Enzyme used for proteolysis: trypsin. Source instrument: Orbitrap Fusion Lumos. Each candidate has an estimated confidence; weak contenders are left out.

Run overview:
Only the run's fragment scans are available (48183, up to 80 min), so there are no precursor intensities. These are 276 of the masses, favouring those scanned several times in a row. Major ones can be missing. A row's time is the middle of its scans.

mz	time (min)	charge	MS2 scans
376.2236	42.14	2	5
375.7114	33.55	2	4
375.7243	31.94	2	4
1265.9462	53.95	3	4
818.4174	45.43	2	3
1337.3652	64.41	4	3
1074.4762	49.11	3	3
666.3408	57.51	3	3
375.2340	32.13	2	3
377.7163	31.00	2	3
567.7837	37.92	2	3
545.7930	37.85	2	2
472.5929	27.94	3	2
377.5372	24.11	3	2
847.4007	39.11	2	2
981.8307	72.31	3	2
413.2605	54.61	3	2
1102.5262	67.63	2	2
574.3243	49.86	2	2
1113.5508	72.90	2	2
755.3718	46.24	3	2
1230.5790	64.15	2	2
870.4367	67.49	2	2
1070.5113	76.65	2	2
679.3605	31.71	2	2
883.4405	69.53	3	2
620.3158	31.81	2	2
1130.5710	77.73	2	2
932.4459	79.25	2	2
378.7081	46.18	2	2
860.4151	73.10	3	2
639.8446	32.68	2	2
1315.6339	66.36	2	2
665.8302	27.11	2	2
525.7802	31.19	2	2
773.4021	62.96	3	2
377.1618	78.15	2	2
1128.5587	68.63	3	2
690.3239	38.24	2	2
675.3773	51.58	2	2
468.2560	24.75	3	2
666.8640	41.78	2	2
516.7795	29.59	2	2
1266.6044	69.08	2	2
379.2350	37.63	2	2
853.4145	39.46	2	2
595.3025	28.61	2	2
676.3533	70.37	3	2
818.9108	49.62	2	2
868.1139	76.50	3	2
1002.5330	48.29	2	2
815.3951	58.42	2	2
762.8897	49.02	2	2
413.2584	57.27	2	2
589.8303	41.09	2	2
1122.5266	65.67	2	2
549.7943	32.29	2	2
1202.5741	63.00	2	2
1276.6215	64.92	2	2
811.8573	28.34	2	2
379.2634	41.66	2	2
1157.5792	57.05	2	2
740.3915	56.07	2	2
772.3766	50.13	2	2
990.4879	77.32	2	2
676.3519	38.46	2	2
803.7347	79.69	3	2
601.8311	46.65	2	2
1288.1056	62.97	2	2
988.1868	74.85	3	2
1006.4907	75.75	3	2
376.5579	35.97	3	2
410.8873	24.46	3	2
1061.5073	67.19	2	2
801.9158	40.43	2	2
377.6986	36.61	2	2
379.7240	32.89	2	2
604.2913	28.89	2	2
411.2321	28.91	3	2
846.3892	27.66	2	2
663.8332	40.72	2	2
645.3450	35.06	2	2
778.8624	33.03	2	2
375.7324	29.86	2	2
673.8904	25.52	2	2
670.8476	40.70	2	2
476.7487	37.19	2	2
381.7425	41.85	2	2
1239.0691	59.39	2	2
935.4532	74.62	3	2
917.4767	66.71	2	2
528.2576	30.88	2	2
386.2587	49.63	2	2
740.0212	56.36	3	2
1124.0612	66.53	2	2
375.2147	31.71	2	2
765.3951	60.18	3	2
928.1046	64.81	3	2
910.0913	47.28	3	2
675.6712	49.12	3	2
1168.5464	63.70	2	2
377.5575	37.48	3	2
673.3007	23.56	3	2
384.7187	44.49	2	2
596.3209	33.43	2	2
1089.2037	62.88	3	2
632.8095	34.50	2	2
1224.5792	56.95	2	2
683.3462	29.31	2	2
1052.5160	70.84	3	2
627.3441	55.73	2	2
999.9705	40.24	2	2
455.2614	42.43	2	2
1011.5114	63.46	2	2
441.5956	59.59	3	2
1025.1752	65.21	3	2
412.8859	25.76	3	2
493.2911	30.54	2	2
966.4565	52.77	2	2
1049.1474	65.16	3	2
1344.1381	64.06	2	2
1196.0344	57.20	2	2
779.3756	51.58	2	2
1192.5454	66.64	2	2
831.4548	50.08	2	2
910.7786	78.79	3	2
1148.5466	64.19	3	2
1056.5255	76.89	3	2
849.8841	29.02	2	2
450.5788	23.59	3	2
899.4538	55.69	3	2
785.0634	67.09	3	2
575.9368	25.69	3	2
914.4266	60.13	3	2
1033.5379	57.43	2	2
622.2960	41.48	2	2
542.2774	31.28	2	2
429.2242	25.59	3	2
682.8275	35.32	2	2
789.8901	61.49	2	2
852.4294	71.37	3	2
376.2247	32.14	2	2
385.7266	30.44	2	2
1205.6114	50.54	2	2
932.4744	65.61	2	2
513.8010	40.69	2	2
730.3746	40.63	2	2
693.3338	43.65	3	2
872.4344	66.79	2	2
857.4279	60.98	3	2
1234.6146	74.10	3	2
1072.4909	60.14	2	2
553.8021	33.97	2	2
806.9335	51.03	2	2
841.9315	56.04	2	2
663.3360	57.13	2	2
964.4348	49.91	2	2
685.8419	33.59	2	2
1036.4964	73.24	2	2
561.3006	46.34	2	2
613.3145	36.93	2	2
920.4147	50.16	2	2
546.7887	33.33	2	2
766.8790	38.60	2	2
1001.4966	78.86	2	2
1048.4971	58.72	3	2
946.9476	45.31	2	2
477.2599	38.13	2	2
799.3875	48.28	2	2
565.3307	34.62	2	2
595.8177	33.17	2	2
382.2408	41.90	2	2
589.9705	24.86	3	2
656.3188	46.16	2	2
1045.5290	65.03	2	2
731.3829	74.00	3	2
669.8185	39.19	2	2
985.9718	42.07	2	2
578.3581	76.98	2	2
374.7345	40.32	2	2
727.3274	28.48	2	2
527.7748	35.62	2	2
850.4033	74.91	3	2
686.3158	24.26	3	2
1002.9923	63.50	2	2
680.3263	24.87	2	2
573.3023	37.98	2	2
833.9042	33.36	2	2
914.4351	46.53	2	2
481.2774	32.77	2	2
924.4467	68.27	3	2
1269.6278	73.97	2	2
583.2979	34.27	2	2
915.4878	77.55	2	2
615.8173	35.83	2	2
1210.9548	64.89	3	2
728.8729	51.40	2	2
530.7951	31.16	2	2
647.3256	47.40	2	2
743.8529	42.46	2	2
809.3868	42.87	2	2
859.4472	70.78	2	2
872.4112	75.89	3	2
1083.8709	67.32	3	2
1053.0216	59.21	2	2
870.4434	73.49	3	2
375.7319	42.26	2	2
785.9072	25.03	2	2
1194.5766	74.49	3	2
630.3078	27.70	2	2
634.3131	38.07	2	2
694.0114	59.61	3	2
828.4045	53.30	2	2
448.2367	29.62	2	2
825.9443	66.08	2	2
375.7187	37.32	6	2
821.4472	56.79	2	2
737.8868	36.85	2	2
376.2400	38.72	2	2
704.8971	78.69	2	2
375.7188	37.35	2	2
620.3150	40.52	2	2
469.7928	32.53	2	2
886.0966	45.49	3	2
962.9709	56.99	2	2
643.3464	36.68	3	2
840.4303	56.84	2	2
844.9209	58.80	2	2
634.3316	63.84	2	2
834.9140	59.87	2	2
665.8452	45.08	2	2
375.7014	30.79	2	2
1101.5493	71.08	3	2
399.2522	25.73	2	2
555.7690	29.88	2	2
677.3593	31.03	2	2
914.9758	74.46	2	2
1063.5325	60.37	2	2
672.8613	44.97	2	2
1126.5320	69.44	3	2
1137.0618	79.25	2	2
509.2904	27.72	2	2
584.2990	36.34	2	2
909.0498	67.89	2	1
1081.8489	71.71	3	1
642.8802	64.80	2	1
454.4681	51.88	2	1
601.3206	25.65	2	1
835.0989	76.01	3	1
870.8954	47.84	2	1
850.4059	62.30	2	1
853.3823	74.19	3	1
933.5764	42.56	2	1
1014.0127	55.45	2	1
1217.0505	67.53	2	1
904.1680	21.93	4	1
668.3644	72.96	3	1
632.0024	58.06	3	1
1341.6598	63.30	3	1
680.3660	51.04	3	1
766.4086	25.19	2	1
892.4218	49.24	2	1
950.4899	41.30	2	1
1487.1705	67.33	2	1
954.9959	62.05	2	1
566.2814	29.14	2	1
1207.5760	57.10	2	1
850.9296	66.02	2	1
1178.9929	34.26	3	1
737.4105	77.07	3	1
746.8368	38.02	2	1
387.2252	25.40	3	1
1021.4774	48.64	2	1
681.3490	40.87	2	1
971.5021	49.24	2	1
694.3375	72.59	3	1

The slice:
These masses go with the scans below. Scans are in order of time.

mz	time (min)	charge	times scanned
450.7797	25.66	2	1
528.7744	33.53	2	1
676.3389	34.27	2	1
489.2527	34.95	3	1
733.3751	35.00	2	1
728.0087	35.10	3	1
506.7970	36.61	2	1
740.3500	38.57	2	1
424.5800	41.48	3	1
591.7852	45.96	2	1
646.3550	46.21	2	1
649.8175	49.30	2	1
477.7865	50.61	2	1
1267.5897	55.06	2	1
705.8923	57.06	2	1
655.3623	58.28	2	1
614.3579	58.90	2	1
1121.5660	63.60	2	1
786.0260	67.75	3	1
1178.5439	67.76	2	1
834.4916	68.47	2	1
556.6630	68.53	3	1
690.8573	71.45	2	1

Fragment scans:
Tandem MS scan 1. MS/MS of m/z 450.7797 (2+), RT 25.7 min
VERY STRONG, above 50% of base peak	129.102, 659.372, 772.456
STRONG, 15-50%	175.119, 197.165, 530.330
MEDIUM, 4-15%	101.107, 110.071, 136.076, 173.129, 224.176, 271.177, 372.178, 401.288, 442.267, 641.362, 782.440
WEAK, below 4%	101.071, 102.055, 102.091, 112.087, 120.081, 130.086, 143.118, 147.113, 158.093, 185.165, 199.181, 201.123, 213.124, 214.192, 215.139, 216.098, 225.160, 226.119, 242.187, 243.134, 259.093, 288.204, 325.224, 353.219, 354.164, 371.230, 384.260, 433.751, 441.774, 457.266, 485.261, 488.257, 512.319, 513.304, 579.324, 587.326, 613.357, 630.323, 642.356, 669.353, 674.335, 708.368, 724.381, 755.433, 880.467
Peaks accounted for:
175.119: y1
288.204: y2
401.288: y3
530.330: y4
659.372: y5
772.456: y6
242.187: b2
371.230: b3
613.357: b5
158.093: y1-NH3
271.177: y2-NH3
384.260: y3-NH3
512.319: y4-H2O
513.304: y4-NH3
641.362: y5-H2O
755.433: y6-NH3
224.176: b2-H2O
225.160: b2-NH3
353.219: b3-H2O
101.107: a1
214.192: a2
441.774: precursor-H2O++
442.267: precursor-NH3++
215.139: internal-LE-CO
243.134: internal-LE
259.093: internal-EE
354.164: internal-LEE-H2O
372.178: internal-LEE
485.261: internal-LEEI
102.055: E immonium
112.087: R-NH3 immonium
Interpretation: KLEEILR 25% or KLEELIR 25% or KIEEILR 25% or KIEELLR 25%

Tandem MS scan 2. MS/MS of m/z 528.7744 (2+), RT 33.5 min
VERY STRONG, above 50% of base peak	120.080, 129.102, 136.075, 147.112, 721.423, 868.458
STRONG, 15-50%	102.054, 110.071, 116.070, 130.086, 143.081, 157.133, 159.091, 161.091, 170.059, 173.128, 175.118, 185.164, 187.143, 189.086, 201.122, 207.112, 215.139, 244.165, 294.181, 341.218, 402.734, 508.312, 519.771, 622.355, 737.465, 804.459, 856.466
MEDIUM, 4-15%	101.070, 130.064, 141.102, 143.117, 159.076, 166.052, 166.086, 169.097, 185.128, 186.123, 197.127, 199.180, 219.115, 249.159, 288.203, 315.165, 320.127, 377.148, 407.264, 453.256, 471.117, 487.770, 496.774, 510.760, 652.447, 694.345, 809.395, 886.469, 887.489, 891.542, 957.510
Peaks accounted for:
147.112: y1
294.181: y2
407.264: y3
508.312: y4
622.355: y5
721.423: y6
868.458: y7
189.086: b2
129.102: y1-H2O
130.086: y1-NH3
804.459: y7-CH4SO
161.091: a2
496.774: precursor-CH4SO++
519.771: precursor-H2O++
315.165: internal-VNT
120.080: F immonium
Interpretation: STM(ox)VNTLFK 99%

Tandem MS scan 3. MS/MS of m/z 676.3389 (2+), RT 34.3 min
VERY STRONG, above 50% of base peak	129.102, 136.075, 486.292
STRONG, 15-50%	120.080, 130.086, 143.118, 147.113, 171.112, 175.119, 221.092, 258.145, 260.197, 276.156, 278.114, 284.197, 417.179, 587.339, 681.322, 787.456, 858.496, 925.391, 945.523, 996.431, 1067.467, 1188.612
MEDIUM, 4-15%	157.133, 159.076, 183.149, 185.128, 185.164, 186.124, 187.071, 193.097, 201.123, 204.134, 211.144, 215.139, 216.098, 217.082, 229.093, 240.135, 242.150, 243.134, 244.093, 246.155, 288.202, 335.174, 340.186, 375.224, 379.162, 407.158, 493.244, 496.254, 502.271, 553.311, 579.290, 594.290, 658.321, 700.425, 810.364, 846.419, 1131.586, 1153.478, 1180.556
Peaks accounted for:
147.113: y1
276.156: y2
486.292: y4
587.339: y5
700.425: y6
787.456: y7
858.496: y8
945.523: y9
1131.586: y11
1188.612: y12
221.092: b2
278.114: b3
407.158: b4
129.102: y1-H2O
130.086: y1-NH3
258.145: y2-H2O
193.097: a2
379.162: a4
159.076: internal-SA
183.149: internal-PL-CO
187.071: internal-GE
201.123: internal-SI
211.144: internal-PL
215.139: internal-IT
217.082: internal-ES
243.134: internal-LE
244.093: internal-GGE
340.186: internal-PLE
136.075: Y immonium
Interpretation: YGGESASITPLEK 99%

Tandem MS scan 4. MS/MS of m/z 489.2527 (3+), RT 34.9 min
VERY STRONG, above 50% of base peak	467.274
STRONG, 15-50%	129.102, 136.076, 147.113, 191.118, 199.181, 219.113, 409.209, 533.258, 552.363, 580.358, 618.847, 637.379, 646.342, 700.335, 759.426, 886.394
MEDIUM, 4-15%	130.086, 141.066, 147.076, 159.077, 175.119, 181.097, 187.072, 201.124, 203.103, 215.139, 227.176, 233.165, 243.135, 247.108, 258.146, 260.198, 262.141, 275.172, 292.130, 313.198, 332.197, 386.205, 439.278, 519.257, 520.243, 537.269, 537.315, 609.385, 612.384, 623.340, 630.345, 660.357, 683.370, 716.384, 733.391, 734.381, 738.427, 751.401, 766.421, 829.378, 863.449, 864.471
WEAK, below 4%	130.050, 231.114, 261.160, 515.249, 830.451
Peaks accounted for:
147.113: y1
262.141: y2
409.209: y3
537.269: y4
700.335: y5
829.378: y6
886.394: y7
313.198: b3
467.274: b5
580.358: b6
637.379: b7
766.421: b8
129.102: y1-H2O
130.086: y1-NH3
519.257: y4-H2O
520.243: y4-NH3
439.278: a5
552.363: a6
609.385: a7
738.427: a8
159.077: internal-GE-CO
187.072: internal-GE
292.130: internal-YQ
136.076: Y immonium
Interpretation: RVGPGLGEYQFDK 99%

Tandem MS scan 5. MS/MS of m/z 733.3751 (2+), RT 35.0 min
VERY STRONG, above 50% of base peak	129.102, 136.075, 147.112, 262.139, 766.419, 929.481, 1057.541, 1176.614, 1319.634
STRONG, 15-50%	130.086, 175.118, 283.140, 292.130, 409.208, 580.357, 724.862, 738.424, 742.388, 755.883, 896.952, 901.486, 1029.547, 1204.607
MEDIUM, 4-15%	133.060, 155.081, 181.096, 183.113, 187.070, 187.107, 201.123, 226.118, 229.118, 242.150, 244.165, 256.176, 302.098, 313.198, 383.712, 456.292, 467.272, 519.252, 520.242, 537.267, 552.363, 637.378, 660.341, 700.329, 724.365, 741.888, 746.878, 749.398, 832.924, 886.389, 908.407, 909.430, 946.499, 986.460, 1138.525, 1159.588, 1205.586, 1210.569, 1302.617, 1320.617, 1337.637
Same neutral mass as scan 4, at another charge and at about the same time. The peaks in common include that scan's b7, b8, y1, y2, y3, y4, y5 and y7.
Peaks accounted for:
147.112: y1
262.139: y2
409.208: y3
537.267: y4
700.329: y5
886.389: y7
1210.569: y11
256.176: b2
313.198: b3
467.272: b5
580.357: b6
637.378: b7
766.419: b8
383.712: b8++
929.481: b9
1057.541: b10
1204.607: b11
1319.634: b12
129.102: y1-H2O
130.086: y1-NH3
519.252: y4-H2O
520.242: y4-NH3
749.398: b8-NH3
1302.617: b12-NH3
552.363: a6
738.424: a8
901.486: a9
1029.547: a10
1176.614: a11
724.365: precursor-H2O++
724.862: precursor-NH3++
155.081: internal-GP
187.070: internal-GE
292.130: internal-YQ
136.075: Y immonium
Interpretation: RVGPGLGEYQFDK 99%

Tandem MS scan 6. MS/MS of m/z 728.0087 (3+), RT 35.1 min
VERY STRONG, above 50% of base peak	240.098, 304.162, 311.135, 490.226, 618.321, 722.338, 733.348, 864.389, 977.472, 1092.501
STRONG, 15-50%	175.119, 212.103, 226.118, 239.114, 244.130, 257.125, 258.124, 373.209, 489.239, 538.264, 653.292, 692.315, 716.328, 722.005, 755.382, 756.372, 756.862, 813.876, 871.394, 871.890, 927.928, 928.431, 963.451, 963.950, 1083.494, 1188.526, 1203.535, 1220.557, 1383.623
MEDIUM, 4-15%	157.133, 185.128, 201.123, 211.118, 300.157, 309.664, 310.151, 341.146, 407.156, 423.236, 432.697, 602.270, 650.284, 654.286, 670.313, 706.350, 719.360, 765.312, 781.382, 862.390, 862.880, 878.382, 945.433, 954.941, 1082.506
Peaks accounted for:
175.119: y1
304.162: y2
490.226: y4
618.321: y5
309.664: y5++
733.348: y6
864.389: y7
432.697: y7++
977.472: y8
489.239: y8++
1092.501: y9
1220.557: y10
1383.623: y11
692.315: y11++
813.876: y13++
871.394: y14++
927.928: y15++
963.451: y16++
257.125: b2
716.328: y6-NH3
1203.535: y10-NH3
602.270: y10-NH3++
862.390: y14-H2O++
862.880: y14-NH3++
954.941: y16-NH3++
239.114: b2-H2O
240.098: b2-NH3
310.151: b3-H2O
311.135: b3-NH3
423.236: b4-H2O
538.264: b5-H2O
653.292: b6-H2O
781.382: b7-H2O
945.433: b8-NH3
1188.526: b10-NH3
722.005: precursor-H2O+++
722.338: precursor-NH3+++
157.133: internal-AL-CO
185.128: internal-AL
244.130: internal-DK
300.157: internal-ALD
407.156: internal-YQD
871.890: y14++ isotope
928.431: y15++ isotope
963.950: y16++ isotope
Interpretation: QQALDDKYQDLMDKGEER 99%

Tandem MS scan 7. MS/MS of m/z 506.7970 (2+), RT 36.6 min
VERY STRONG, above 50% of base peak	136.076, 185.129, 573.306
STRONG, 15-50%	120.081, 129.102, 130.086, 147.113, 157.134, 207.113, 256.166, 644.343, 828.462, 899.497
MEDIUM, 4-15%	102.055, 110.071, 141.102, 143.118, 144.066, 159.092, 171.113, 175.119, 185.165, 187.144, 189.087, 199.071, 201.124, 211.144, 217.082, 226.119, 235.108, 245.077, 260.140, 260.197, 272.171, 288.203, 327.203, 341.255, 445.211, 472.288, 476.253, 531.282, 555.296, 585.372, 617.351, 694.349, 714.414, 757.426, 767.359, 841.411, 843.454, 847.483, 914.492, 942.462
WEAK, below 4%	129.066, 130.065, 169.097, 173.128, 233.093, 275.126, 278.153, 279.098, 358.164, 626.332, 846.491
Peaks accounted for:
147.113: y1
278.153: y2
476.253: y4
573.306: y5
644.343: y6
757.426: y7
828.462: y8
899.497: y9
185.129: b2
256.166: b3
129.102: y1-H2O
130.086: y1-NH3
555.296: y5-H2O
626.332: y6-H2O
157.134: a2
141.102: internal-AP-CO
169.097: internal-AP
233.093: internal-TM
327.203: internal-AALA
Interpretation: IAALAPPTMK 99%

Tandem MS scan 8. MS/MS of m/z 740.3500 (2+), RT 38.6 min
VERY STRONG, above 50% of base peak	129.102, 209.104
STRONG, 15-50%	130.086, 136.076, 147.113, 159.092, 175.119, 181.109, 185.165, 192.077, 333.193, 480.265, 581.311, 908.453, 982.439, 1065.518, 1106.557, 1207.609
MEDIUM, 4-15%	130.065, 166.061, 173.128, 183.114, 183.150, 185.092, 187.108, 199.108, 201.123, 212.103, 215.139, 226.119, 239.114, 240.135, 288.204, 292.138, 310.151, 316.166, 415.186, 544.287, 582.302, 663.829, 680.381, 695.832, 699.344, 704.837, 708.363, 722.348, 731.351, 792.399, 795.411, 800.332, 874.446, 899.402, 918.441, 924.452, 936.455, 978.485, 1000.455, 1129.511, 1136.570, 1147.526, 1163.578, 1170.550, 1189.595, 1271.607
Peaks accounted for:
147.113: y1
333.193: y2
480.265: y3
581.311: y4
680.381: y5
795.411: y6
924.452: y7
1170.550: y9
1271.607: y10
704.837: y11++
209.104: b2
310.151: b3
800.332: b7
899.402: b8
1000.455: b9
1147.526: b10
129.102: y1-H2O
130.086: y1-NH3
316.166: y2-NH3
1106.557: y9-CH4SO
1207.609: y10-CH4SO
695.832: y11-H2O++
292.138: b3-H2O
936.455: b9-CH4SO
982.439: b9-H2O
1129.511: b10-H2O
181.109: a2
731.351: precursor-H2O++
173.128: internal-VT-CO
183.114: internal-VT-H2O
201.123: internal-VT
239.114: internal-HT
159.092: W immonium
Interpretation: AHTM(ox)VEDVTFWK 99%

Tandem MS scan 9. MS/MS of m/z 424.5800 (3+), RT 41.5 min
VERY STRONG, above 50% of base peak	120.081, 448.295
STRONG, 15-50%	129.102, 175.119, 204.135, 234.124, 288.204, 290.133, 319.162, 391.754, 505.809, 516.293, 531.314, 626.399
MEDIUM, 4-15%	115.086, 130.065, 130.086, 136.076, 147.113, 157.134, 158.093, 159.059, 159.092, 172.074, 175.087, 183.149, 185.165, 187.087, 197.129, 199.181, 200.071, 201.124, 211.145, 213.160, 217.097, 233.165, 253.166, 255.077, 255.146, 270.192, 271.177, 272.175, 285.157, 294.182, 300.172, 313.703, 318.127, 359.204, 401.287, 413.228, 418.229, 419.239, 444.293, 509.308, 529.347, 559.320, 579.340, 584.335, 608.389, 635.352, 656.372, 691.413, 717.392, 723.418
Peaks accounted for:
175.119: y1
288.204: y2
401.287: y3
529.347: y5
626.399: y6
313.703: y6++
391.754: y7++
448.295: y8++
505.809: y9++
579.340: y10++
158.093: y1-NH3
270.192: y2-H2O
271.177: y2-NH3
234.124: a2
120.081: F immonium
Interpretation: NFDLRPGAIIR 99%

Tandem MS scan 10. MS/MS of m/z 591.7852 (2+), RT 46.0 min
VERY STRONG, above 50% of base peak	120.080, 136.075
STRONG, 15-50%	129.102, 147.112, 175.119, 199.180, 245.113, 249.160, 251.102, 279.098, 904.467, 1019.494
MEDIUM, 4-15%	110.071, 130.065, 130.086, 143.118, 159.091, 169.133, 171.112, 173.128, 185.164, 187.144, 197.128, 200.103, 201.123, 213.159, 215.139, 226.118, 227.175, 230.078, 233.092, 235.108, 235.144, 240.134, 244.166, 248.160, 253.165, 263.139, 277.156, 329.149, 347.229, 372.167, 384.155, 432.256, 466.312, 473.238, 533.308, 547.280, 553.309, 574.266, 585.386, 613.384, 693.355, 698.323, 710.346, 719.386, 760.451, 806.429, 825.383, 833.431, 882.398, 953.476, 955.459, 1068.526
Peaks accounted for:
147.112: y1
248.160: y2
347.229: y3
533.308: y4
719.386: y5
833.431: y6
904.467: y7
1019.494: y8
279.098: b2
129.102: y1-H2O
130.086: y1-NH3
251.102: a2
372.167: internal-ANW
136.075: Y immonium
159.091: W immonium
Interpretation: YDANWWVTK 99%

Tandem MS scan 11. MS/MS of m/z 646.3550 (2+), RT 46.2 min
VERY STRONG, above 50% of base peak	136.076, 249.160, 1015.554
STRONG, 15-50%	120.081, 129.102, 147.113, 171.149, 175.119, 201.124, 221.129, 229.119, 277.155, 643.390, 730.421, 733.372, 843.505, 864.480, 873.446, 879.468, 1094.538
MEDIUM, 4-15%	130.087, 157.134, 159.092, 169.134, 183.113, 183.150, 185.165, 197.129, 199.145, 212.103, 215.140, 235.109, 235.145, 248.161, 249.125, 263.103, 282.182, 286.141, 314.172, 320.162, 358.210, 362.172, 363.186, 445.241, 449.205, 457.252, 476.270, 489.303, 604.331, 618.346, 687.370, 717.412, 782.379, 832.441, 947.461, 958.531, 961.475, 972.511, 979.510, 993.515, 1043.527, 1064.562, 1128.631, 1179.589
Peaks accounted for:
175.119: y1
643.390: y6
730.421: y7
843.505: y8
958.531: y9
1015.554: y10
1128.631: y11
277.155: b2
449.205: b4
249.160: a2
286.141: internal-LGD
136.076: Y immonium
Interpretation: YLGDLSGGQILR 99%

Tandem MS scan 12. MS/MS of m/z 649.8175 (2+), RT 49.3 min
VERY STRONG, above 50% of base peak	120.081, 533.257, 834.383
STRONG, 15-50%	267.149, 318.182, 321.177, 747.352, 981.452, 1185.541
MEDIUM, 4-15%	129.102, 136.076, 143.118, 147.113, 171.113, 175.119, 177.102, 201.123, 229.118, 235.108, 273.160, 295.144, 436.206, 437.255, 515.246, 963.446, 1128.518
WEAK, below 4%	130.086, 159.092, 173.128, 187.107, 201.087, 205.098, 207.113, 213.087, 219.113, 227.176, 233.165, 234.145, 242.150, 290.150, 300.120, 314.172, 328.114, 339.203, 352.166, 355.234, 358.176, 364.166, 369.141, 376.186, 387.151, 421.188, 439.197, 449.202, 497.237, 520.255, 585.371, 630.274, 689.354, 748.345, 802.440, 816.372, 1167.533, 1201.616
Peaks accounted for:
147.113: y1
234.145: y2
321.177: y3
436.206: y4
533.257: y5
747.352: y7
834.383: y8
981.452: y9
1128.518: y10
1185.541: y11
171.113: b2
318.182: b3
129.102: y1-H2O
130.086: y1-NH3
515.246: y5-H2O
630.274: y6-H2O
816.372: y8-H2O
963.446: y9-H2O
1167.533: y11-H2O
143.118: a2
177.102: internal-GF-CO
187.107: internal-SV
205.098: internal-GF
207.113: internal-FS-CO
213.087: internal-DP
235.108: internal-FS
267.149: internal-FF-CO
295.144: internal-FF
300.120: internal-PDS
328.114: internal-DPD
352.166: internal-GFF
387.151: internal-PDSS
439.197: internal-GFFS
449.202: internal-FSVD
120.081: F immonium
Interpretation: IGFFSVDPDSSK 99%

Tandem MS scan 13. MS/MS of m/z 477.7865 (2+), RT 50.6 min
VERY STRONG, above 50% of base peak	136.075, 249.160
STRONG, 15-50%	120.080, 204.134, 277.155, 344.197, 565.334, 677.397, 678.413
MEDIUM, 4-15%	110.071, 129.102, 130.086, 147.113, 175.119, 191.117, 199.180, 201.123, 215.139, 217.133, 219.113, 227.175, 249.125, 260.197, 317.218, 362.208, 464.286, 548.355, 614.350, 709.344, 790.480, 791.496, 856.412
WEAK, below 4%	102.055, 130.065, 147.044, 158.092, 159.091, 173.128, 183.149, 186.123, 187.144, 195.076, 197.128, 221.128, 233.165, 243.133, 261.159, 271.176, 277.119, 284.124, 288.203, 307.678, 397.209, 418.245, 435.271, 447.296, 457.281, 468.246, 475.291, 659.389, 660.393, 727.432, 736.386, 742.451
Peaks accounted for:
147.113: y1
204.134: y2
317.218: y3
464.286: y4
565.334: y5
678.413: y6
791.496: y7
277.155: b2
129.102: y1-H2O
130.086: y1-NH3
186.123: y2-H2O
249.160: a2
187.144: internal-IT-CO
197.128: internal-IT-H2O
199.180: internal-LI-CO
215.139: internal-IT
221.128: internal-TF-CO
227.175: internal-LI
233.165: internal-FL-CO
249.125: internal-TF
261.159: internal-FL
344.197: internal-ITF-H2O
362.208: internal-ITF
475.291: internal-LITF
120.080: F immonium
136.075: Y immonium
Interpretation: YLITFLGK 99%

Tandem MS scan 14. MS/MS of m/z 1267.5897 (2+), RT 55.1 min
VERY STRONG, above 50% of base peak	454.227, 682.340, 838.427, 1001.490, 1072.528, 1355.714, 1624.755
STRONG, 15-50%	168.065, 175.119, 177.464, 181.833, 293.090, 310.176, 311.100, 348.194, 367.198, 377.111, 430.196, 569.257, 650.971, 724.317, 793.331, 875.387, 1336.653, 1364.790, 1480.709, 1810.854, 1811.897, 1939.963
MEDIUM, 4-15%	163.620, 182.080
Peaks accounted for:
310.176: y2
367.198: y3
454.227: y4
569.257: y5
682.340: y6
838.427: y8
1001.490: y9
1072.528: y10
1336.653: y12
1480.709: y14
1624.755: y16
1810.854: y18
430.196: b4
793.331: b7-H2O
377.111: internal-NDM(ox)
Interpretation: LSNDM(ox)FSVGSGSTYAYGVLDSGYK 90%

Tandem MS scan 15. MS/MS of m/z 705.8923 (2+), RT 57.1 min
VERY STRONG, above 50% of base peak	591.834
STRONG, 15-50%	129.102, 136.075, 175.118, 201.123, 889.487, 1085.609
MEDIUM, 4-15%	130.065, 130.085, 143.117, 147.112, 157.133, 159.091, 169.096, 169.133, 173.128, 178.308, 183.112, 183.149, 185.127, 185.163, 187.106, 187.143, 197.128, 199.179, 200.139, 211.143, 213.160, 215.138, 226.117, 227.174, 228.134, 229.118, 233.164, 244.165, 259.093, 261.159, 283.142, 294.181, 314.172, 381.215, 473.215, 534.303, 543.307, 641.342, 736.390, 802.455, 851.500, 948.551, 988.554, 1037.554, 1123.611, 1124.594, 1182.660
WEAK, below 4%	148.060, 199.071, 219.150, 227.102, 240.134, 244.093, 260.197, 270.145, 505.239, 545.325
Peaks accounted for:
175.118: y1
802.455: y7
889.487: y8
988.554: y9
1085.609: y10
543.307: y10++
1182.660: y11
591.834: y11++
229.118: b2
534.303: y10-H2O++
201.123: a2
169.096: internal-VS-H2O
169.133: internal-PV-CO
183.149: internal-LP-CO
187.106: internal-VS
197.128: internal-PV
199.179: internal-II-CO
211.143: internal-LP
227.174: internal-II
294.181: internal-PPV
381.215: internal-PPVS
159.091: W immonium
Interpretation: DLPPVSGSIIWAR 99%

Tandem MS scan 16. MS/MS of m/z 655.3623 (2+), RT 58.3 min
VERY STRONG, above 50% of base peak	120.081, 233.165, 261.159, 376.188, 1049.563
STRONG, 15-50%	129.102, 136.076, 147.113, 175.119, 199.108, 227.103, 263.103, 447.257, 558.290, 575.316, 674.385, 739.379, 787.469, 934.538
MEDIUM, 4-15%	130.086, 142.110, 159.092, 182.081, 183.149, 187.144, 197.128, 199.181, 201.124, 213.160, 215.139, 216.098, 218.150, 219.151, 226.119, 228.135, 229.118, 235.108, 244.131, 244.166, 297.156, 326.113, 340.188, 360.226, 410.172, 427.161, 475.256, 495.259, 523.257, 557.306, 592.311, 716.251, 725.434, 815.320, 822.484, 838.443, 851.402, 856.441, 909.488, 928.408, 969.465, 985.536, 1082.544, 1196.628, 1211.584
Peaks accounted for:
147.113: y1
360.226: y3
447.257: y4
575.316: y5
674.385: y6
787.469: y7
934.538: y8
1196.628: y10
261.159: b2
376.188: b3
523.257: b4
1049.563: b9
129.102: y1-H2O
130.086: y1-NH3
244.131: y2-NH3
557.306: y5-H2O
558.290: y5-NH3
233.165: a2
495.259: a4
213.160: internal-LV
216.098: internal-QS
228.135: internal-VQ
235.108: internal-FD-CO
263.103: internal-FD
410.172: internal-FDF
475.256: internal-DFLV
120.081: F immonium
Interpretation: LFDFLVQSVNK 99%

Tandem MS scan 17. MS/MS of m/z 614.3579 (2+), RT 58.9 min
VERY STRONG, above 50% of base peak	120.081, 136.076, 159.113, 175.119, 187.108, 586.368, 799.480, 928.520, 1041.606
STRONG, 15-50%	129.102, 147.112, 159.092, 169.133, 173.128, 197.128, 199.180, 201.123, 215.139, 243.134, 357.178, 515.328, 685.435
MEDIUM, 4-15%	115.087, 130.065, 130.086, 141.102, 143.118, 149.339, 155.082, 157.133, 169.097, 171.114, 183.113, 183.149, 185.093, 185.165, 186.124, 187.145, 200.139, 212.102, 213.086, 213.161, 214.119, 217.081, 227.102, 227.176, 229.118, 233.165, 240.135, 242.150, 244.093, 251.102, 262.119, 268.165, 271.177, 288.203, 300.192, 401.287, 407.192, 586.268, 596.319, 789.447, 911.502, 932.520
Peaks accounted for:
175.119: y1
288.203: y2
401.287: y3
515.328: y4
586.368: y5
685.435: y6
799.480: y7
928.520: y8
1041.606: y9
187.108: b2
300.192: b3
271.177: y2-NH3
911.502: y8-NH3
169.097: b2-H2O
159.113: a2
143.118: internal-VA-CO
171.114: internal-VA
185.165: internal-VL-CO
186.124: internal-NV-CO
199.180: internal-LL-CO
213.161: internal-VL
214.119: internal-NV
215.139: internal-LE-CO
227.176: internal-LL
243.134: internal-LE
244.093: internal-EN
357.178: internal-LEN
Interpretation: SVLENVANLLR 99%

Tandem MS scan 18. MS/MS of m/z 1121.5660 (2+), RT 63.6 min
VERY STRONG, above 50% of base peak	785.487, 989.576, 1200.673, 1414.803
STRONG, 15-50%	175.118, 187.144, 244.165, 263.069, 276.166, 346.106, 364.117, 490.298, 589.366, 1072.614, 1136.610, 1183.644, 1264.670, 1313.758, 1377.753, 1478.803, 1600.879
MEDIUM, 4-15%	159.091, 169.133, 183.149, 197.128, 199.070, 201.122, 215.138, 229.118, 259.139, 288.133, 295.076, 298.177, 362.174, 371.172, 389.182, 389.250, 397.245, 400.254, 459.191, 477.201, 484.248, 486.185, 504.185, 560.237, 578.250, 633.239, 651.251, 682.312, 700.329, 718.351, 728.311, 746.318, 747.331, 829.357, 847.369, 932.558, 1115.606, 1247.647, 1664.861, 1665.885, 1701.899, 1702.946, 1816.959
Peaks accounted for:
175.118: y1
276.166: y2
389.250: y3
490.298: y4
589.366: y5
785.487: y7
932.558: y8
989.576: y9
1136.610: y10
1264.670: y11
1377.753: y12
1478.803: y13
215.138: b2
362.174: b3
477.201: b4
578.250: b5
259.139: y2-NH3
1072.614: y10-CH4SO
1200.673: y11-CH4SO
1247.647: y11-NH3
1313.758: y12-CH4SO
1414.803: y13-CH4SO
1600.879: y14-CH4SO
1816.959: y16-CH4SO
197.128: b2-H2O
298.177: b3-CH4SO
459.191: b4-H2O
560.237: b5-H2O
700.329: b6-CH4SO
746.318: b6-H2O
847.369: b7-H2O
187.144: a2
201.122: internal-VT
263.069: internal-M(ox)D
288.133: internal-TW
346.106: internal-M(ox)DT-H2O
364.117: internal-M(ox)DT
371.172: internal-TWT-H2O
389.182: internal-TWT
397.245: internal-PVVT
159.091: W immonium
Interpretation: TIM(ox)DTWTLQM(ox)GFPVVTITR 99%

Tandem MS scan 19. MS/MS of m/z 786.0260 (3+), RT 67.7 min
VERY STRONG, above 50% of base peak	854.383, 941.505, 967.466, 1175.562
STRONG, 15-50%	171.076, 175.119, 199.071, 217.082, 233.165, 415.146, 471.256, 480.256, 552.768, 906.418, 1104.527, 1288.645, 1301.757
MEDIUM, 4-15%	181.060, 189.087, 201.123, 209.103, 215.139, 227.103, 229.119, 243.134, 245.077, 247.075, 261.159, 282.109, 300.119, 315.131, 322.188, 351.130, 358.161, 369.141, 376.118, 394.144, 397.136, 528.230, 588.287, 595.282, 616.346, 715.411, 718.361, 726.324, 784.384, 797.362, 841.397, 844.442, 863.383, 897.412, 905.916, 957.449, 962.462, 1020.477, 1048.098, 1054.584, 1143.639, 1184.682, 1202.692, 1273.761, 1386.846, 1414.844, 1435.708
Peaks accounted for:
175.119: y1
480.256: y4
595.282: y5
726.324: y6
797.362: y7
854.383: y8
967.466: y9
1104.527: y10
552.768: y10++
1175.562: y11
588.287: y11++
1288.645: y12
1435.708: y13
718.361: y13++
841.397: y15++
905.916: y16++
962.462: y17++
217.082: b2
199.071: b2-H2O
300.119: b3-H2O
415.146: b4-H2O
528.230: b5-H2O
189.087: a2
201.123: internal-DL-CO
209.103: internal-AH
215.139: internal-LE-CO
229.119: internal-DL
233.165: internal-FI-CO
243.134: internal-LE
245.077: internal-ED
247.075: internal-DM
261.159: internal-FI
322.188: internal-IAH
358.161: internal-DLE
376.118: internal-EDM
394.144: internal-DMF
906.418: y16++ isotope
Interpretation: ESTDLEDMFIAHIGAMDSFAR 99%

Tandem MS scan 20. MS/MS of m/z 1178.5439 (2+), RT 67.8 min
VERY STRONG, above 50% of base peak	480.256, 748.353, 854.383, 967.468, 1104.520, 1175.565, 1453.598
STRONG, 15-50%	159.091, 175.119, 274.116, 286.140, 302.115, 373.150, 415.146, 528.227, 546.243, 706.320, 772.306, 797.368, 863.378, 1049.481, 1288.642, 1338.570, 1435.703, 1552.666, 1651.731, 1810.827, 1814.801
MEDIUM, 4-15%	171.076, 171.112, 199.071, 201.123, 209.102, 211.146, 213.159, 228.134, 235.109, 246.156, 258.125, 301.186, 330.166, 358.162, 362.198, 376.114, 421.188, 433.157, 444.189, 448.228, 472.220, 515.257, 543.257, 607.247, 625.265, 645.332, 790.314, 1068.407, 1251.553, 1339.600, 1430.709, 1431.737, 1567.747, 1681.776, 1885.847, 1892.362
The same neutral mass as scan 19, at another charge and at about the same time. The peaks in common include that scan's y4, y7, y8, y9, y10, y11, y12 and y13.
Peaks accounted for:
175.119: y1
246.156: y2
480.256: y4
797.368: y7
854.383: y8
967.468: y9
1104.520: y10
1175.565: y11
1288.642: y12
1435.703: y13
1681.776: y15
1810.827: y16
433.157: b4
546.243: b5
790.314: b7
1068.407: b9
199.071: b2-H2O
415.146: b4-H2O
528.227: b5-H2O
772.306: b7-H2O
171.112: internal-IG
209.102: internal-AH
235.109: internal-SF
330.166: internal-TDL
358.162: internal-DLE
376.114: internal-EDM
Interpretation: ESTDLEDMFIAHIGAMDSFAR 90%

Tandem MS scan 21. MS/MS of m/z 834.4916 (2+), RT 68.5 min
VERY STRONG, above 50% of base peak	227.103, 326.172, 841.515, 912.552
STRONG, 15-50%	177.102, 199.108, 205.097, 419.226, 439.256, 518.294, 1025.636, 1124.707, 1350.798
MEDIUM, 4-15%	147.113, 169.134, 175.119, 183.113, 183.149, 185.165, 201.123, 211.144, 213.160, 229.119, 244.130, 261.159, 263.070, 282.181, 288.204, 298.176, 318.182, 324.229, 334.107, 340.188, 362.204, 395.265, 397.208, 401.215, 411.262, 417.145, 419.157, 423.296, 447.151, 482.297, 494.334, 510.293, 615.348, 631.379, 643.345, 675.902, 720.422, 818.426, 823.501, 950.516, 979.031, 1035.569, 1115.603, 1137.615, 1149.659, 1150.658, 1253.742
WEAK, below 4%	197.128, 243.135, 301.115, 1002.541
Peaks accounted for:
147.113: y1
631.379: y6
841.515: y8
912.552: y9
1025.636: y10
1124.707: y11
1253.742: y12
1350.798: y13
675.902: y13++
205.097: b2
318.182: b3
643.345: b6
823.501: y8-H2O
177.102: a2
615.348: a6
183.149: internal-LP-CO
185.165: internal-VL-CO
199.108: internal-PE-CO
201.123: internal-EV-CO
211.144: internal-LP
213.160: internal-VL
227.103: internal-PE
229.119: internal-EV
261.159: internal-FL
282.181: internal-LAP
326.172: internal-PEV
340.188: internal-LPE
395.265: internal-LAPL
439.256: internal-LPEV
510.293: internal-PEVLA
Interpretation: GFLPEVLAPLVVGTQK 99%

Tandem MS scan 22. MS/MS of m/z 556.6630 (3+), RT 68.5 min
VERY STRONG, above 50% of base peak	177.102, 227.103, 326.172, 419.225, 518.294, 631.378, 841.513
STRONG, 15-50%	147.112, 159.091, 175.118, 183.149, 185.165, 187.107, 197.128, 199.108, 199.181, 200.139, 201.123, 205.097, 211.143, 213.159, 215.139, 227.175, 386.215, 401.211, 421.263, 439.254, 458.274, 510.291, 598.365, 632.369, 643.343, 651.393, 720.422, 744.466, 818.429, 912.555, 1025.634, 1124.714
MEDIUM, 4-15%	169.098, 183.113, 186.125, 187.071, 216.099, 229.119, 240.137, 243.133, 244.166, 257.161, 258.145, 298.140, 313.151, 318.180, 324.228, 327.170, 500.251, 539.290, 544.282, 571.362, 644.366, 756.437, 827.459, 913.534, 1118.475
The same neutral mass as scan 21, at another charge and at about the same time. Recurring here: scan 21's b3, b6, y1, y6, y8, y9, y10 and y11.
Peaks accounted for:
147.112: y1
631.378: y6
744.466: y7
841.513: y8
421.263: y8++
912.555: y9
1025.634: y10
1124.714: y11
205.097: b2
318.180: b3
544.282: b5
643.343: b6
756.437: b7
827.459: b8
257.161: y2-H2O
258.145: y2-NH3
177.102: a2
326.172: internal-PEV
439.254: internal-LPEV
510.291: internal-PEVLA
Interpretation: GFLPEVLAPLVVGTQK 99%

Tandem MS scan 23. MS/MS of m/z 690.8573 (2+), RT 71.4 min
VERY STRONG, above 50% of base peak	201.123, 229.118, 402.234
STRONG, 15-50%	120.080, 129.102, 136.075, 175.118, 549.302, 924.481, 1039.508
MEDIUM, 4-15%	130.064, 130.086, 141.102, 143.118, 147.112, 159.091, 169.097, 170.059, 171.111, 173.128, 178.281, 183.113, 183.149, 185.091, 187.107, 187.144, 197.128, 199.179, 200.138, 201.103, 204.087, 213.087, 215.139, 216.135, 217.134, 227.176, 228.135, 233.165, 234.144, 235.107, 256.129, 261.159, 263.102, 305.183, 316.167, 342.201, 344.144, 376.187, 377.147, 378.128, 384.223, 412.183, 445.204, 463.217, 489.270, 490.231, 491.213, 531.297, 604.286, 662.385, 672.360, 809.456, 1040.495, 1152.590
Peaks accounted for:
147.112: y1
234.144: y2
305.183: y3
402.234: y4
549.302: y5
662.385: y6
809.456: y7
924.481: y8
1039.508: y9
1152.590: y10
229.118: b2
342.201: b3
129.102: y1-H2O
130.086: y1-NH3
216.135: y2-H2O
384.223: y4-H2O
531.297: y5-H2O
201.123: a2
141.102: internal-PA-CO
169.097: internal-PA
199.179: internal-LL-CO
227.176: internal-LL
233.165: internal-FL-CO
235.107: internal-DF-CO
256.129: internal-PAS
261.159: internal-FL
263.102: internal-DF
316.167: internal-FPA
344.144: internal-LDD
376.187: internal-DFL
378.128: internal-DDF
491.213: internal-LDDF
120.080: F immonium
Interpretation: DLLDDFLFPASK 98%

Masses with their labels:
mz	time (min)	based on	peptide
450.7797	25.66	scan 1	KLEEILR (I or L uncertain)
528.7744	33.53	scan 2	STM(ox)VNTLFK
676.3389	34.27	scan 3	YGGESASITPLEK
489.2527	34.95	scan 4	RVGPGLGEYQFDK
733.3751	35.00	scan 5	RVGPGLGEYQFDK
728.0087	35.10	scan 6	QQALDDKYQDLMDKGEER
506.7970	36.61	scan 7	IAALAPPTMK
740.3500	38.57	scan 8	AHTM(ox)VEDVTFWK
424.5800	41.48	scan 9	NFDLRPGAIIR
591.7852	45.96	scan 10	YDANWWVTK
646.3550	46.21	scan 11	YLGDLSGGQILR
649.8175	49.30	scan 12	IGFFSVDPDSSK
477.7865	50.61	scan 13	YLITFLGK
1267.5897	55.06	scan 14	LSNDM(ox)FSVGSGSTYAYGVLDSGYK
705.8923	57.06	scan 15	DLPPVSGSIIWAR
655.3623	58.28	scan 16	LFDFLVQSVNK
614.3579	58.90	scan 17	SVLENVANLLR
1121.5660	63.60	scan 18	TIM(ox)DTWTLQM(ox)GFPVVTITR
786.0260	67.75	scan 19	ESTDLEDMFIAHIGAMDSFAR
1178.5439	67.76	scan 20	ESTDLEDMFIAHIGAMDSFAR
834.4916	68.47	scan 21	GFLPEVLAPLVVGTQK
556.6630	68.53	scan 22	GFLPEVLAPLVVGTQK
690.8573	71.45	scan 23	DLLDDFLFPASK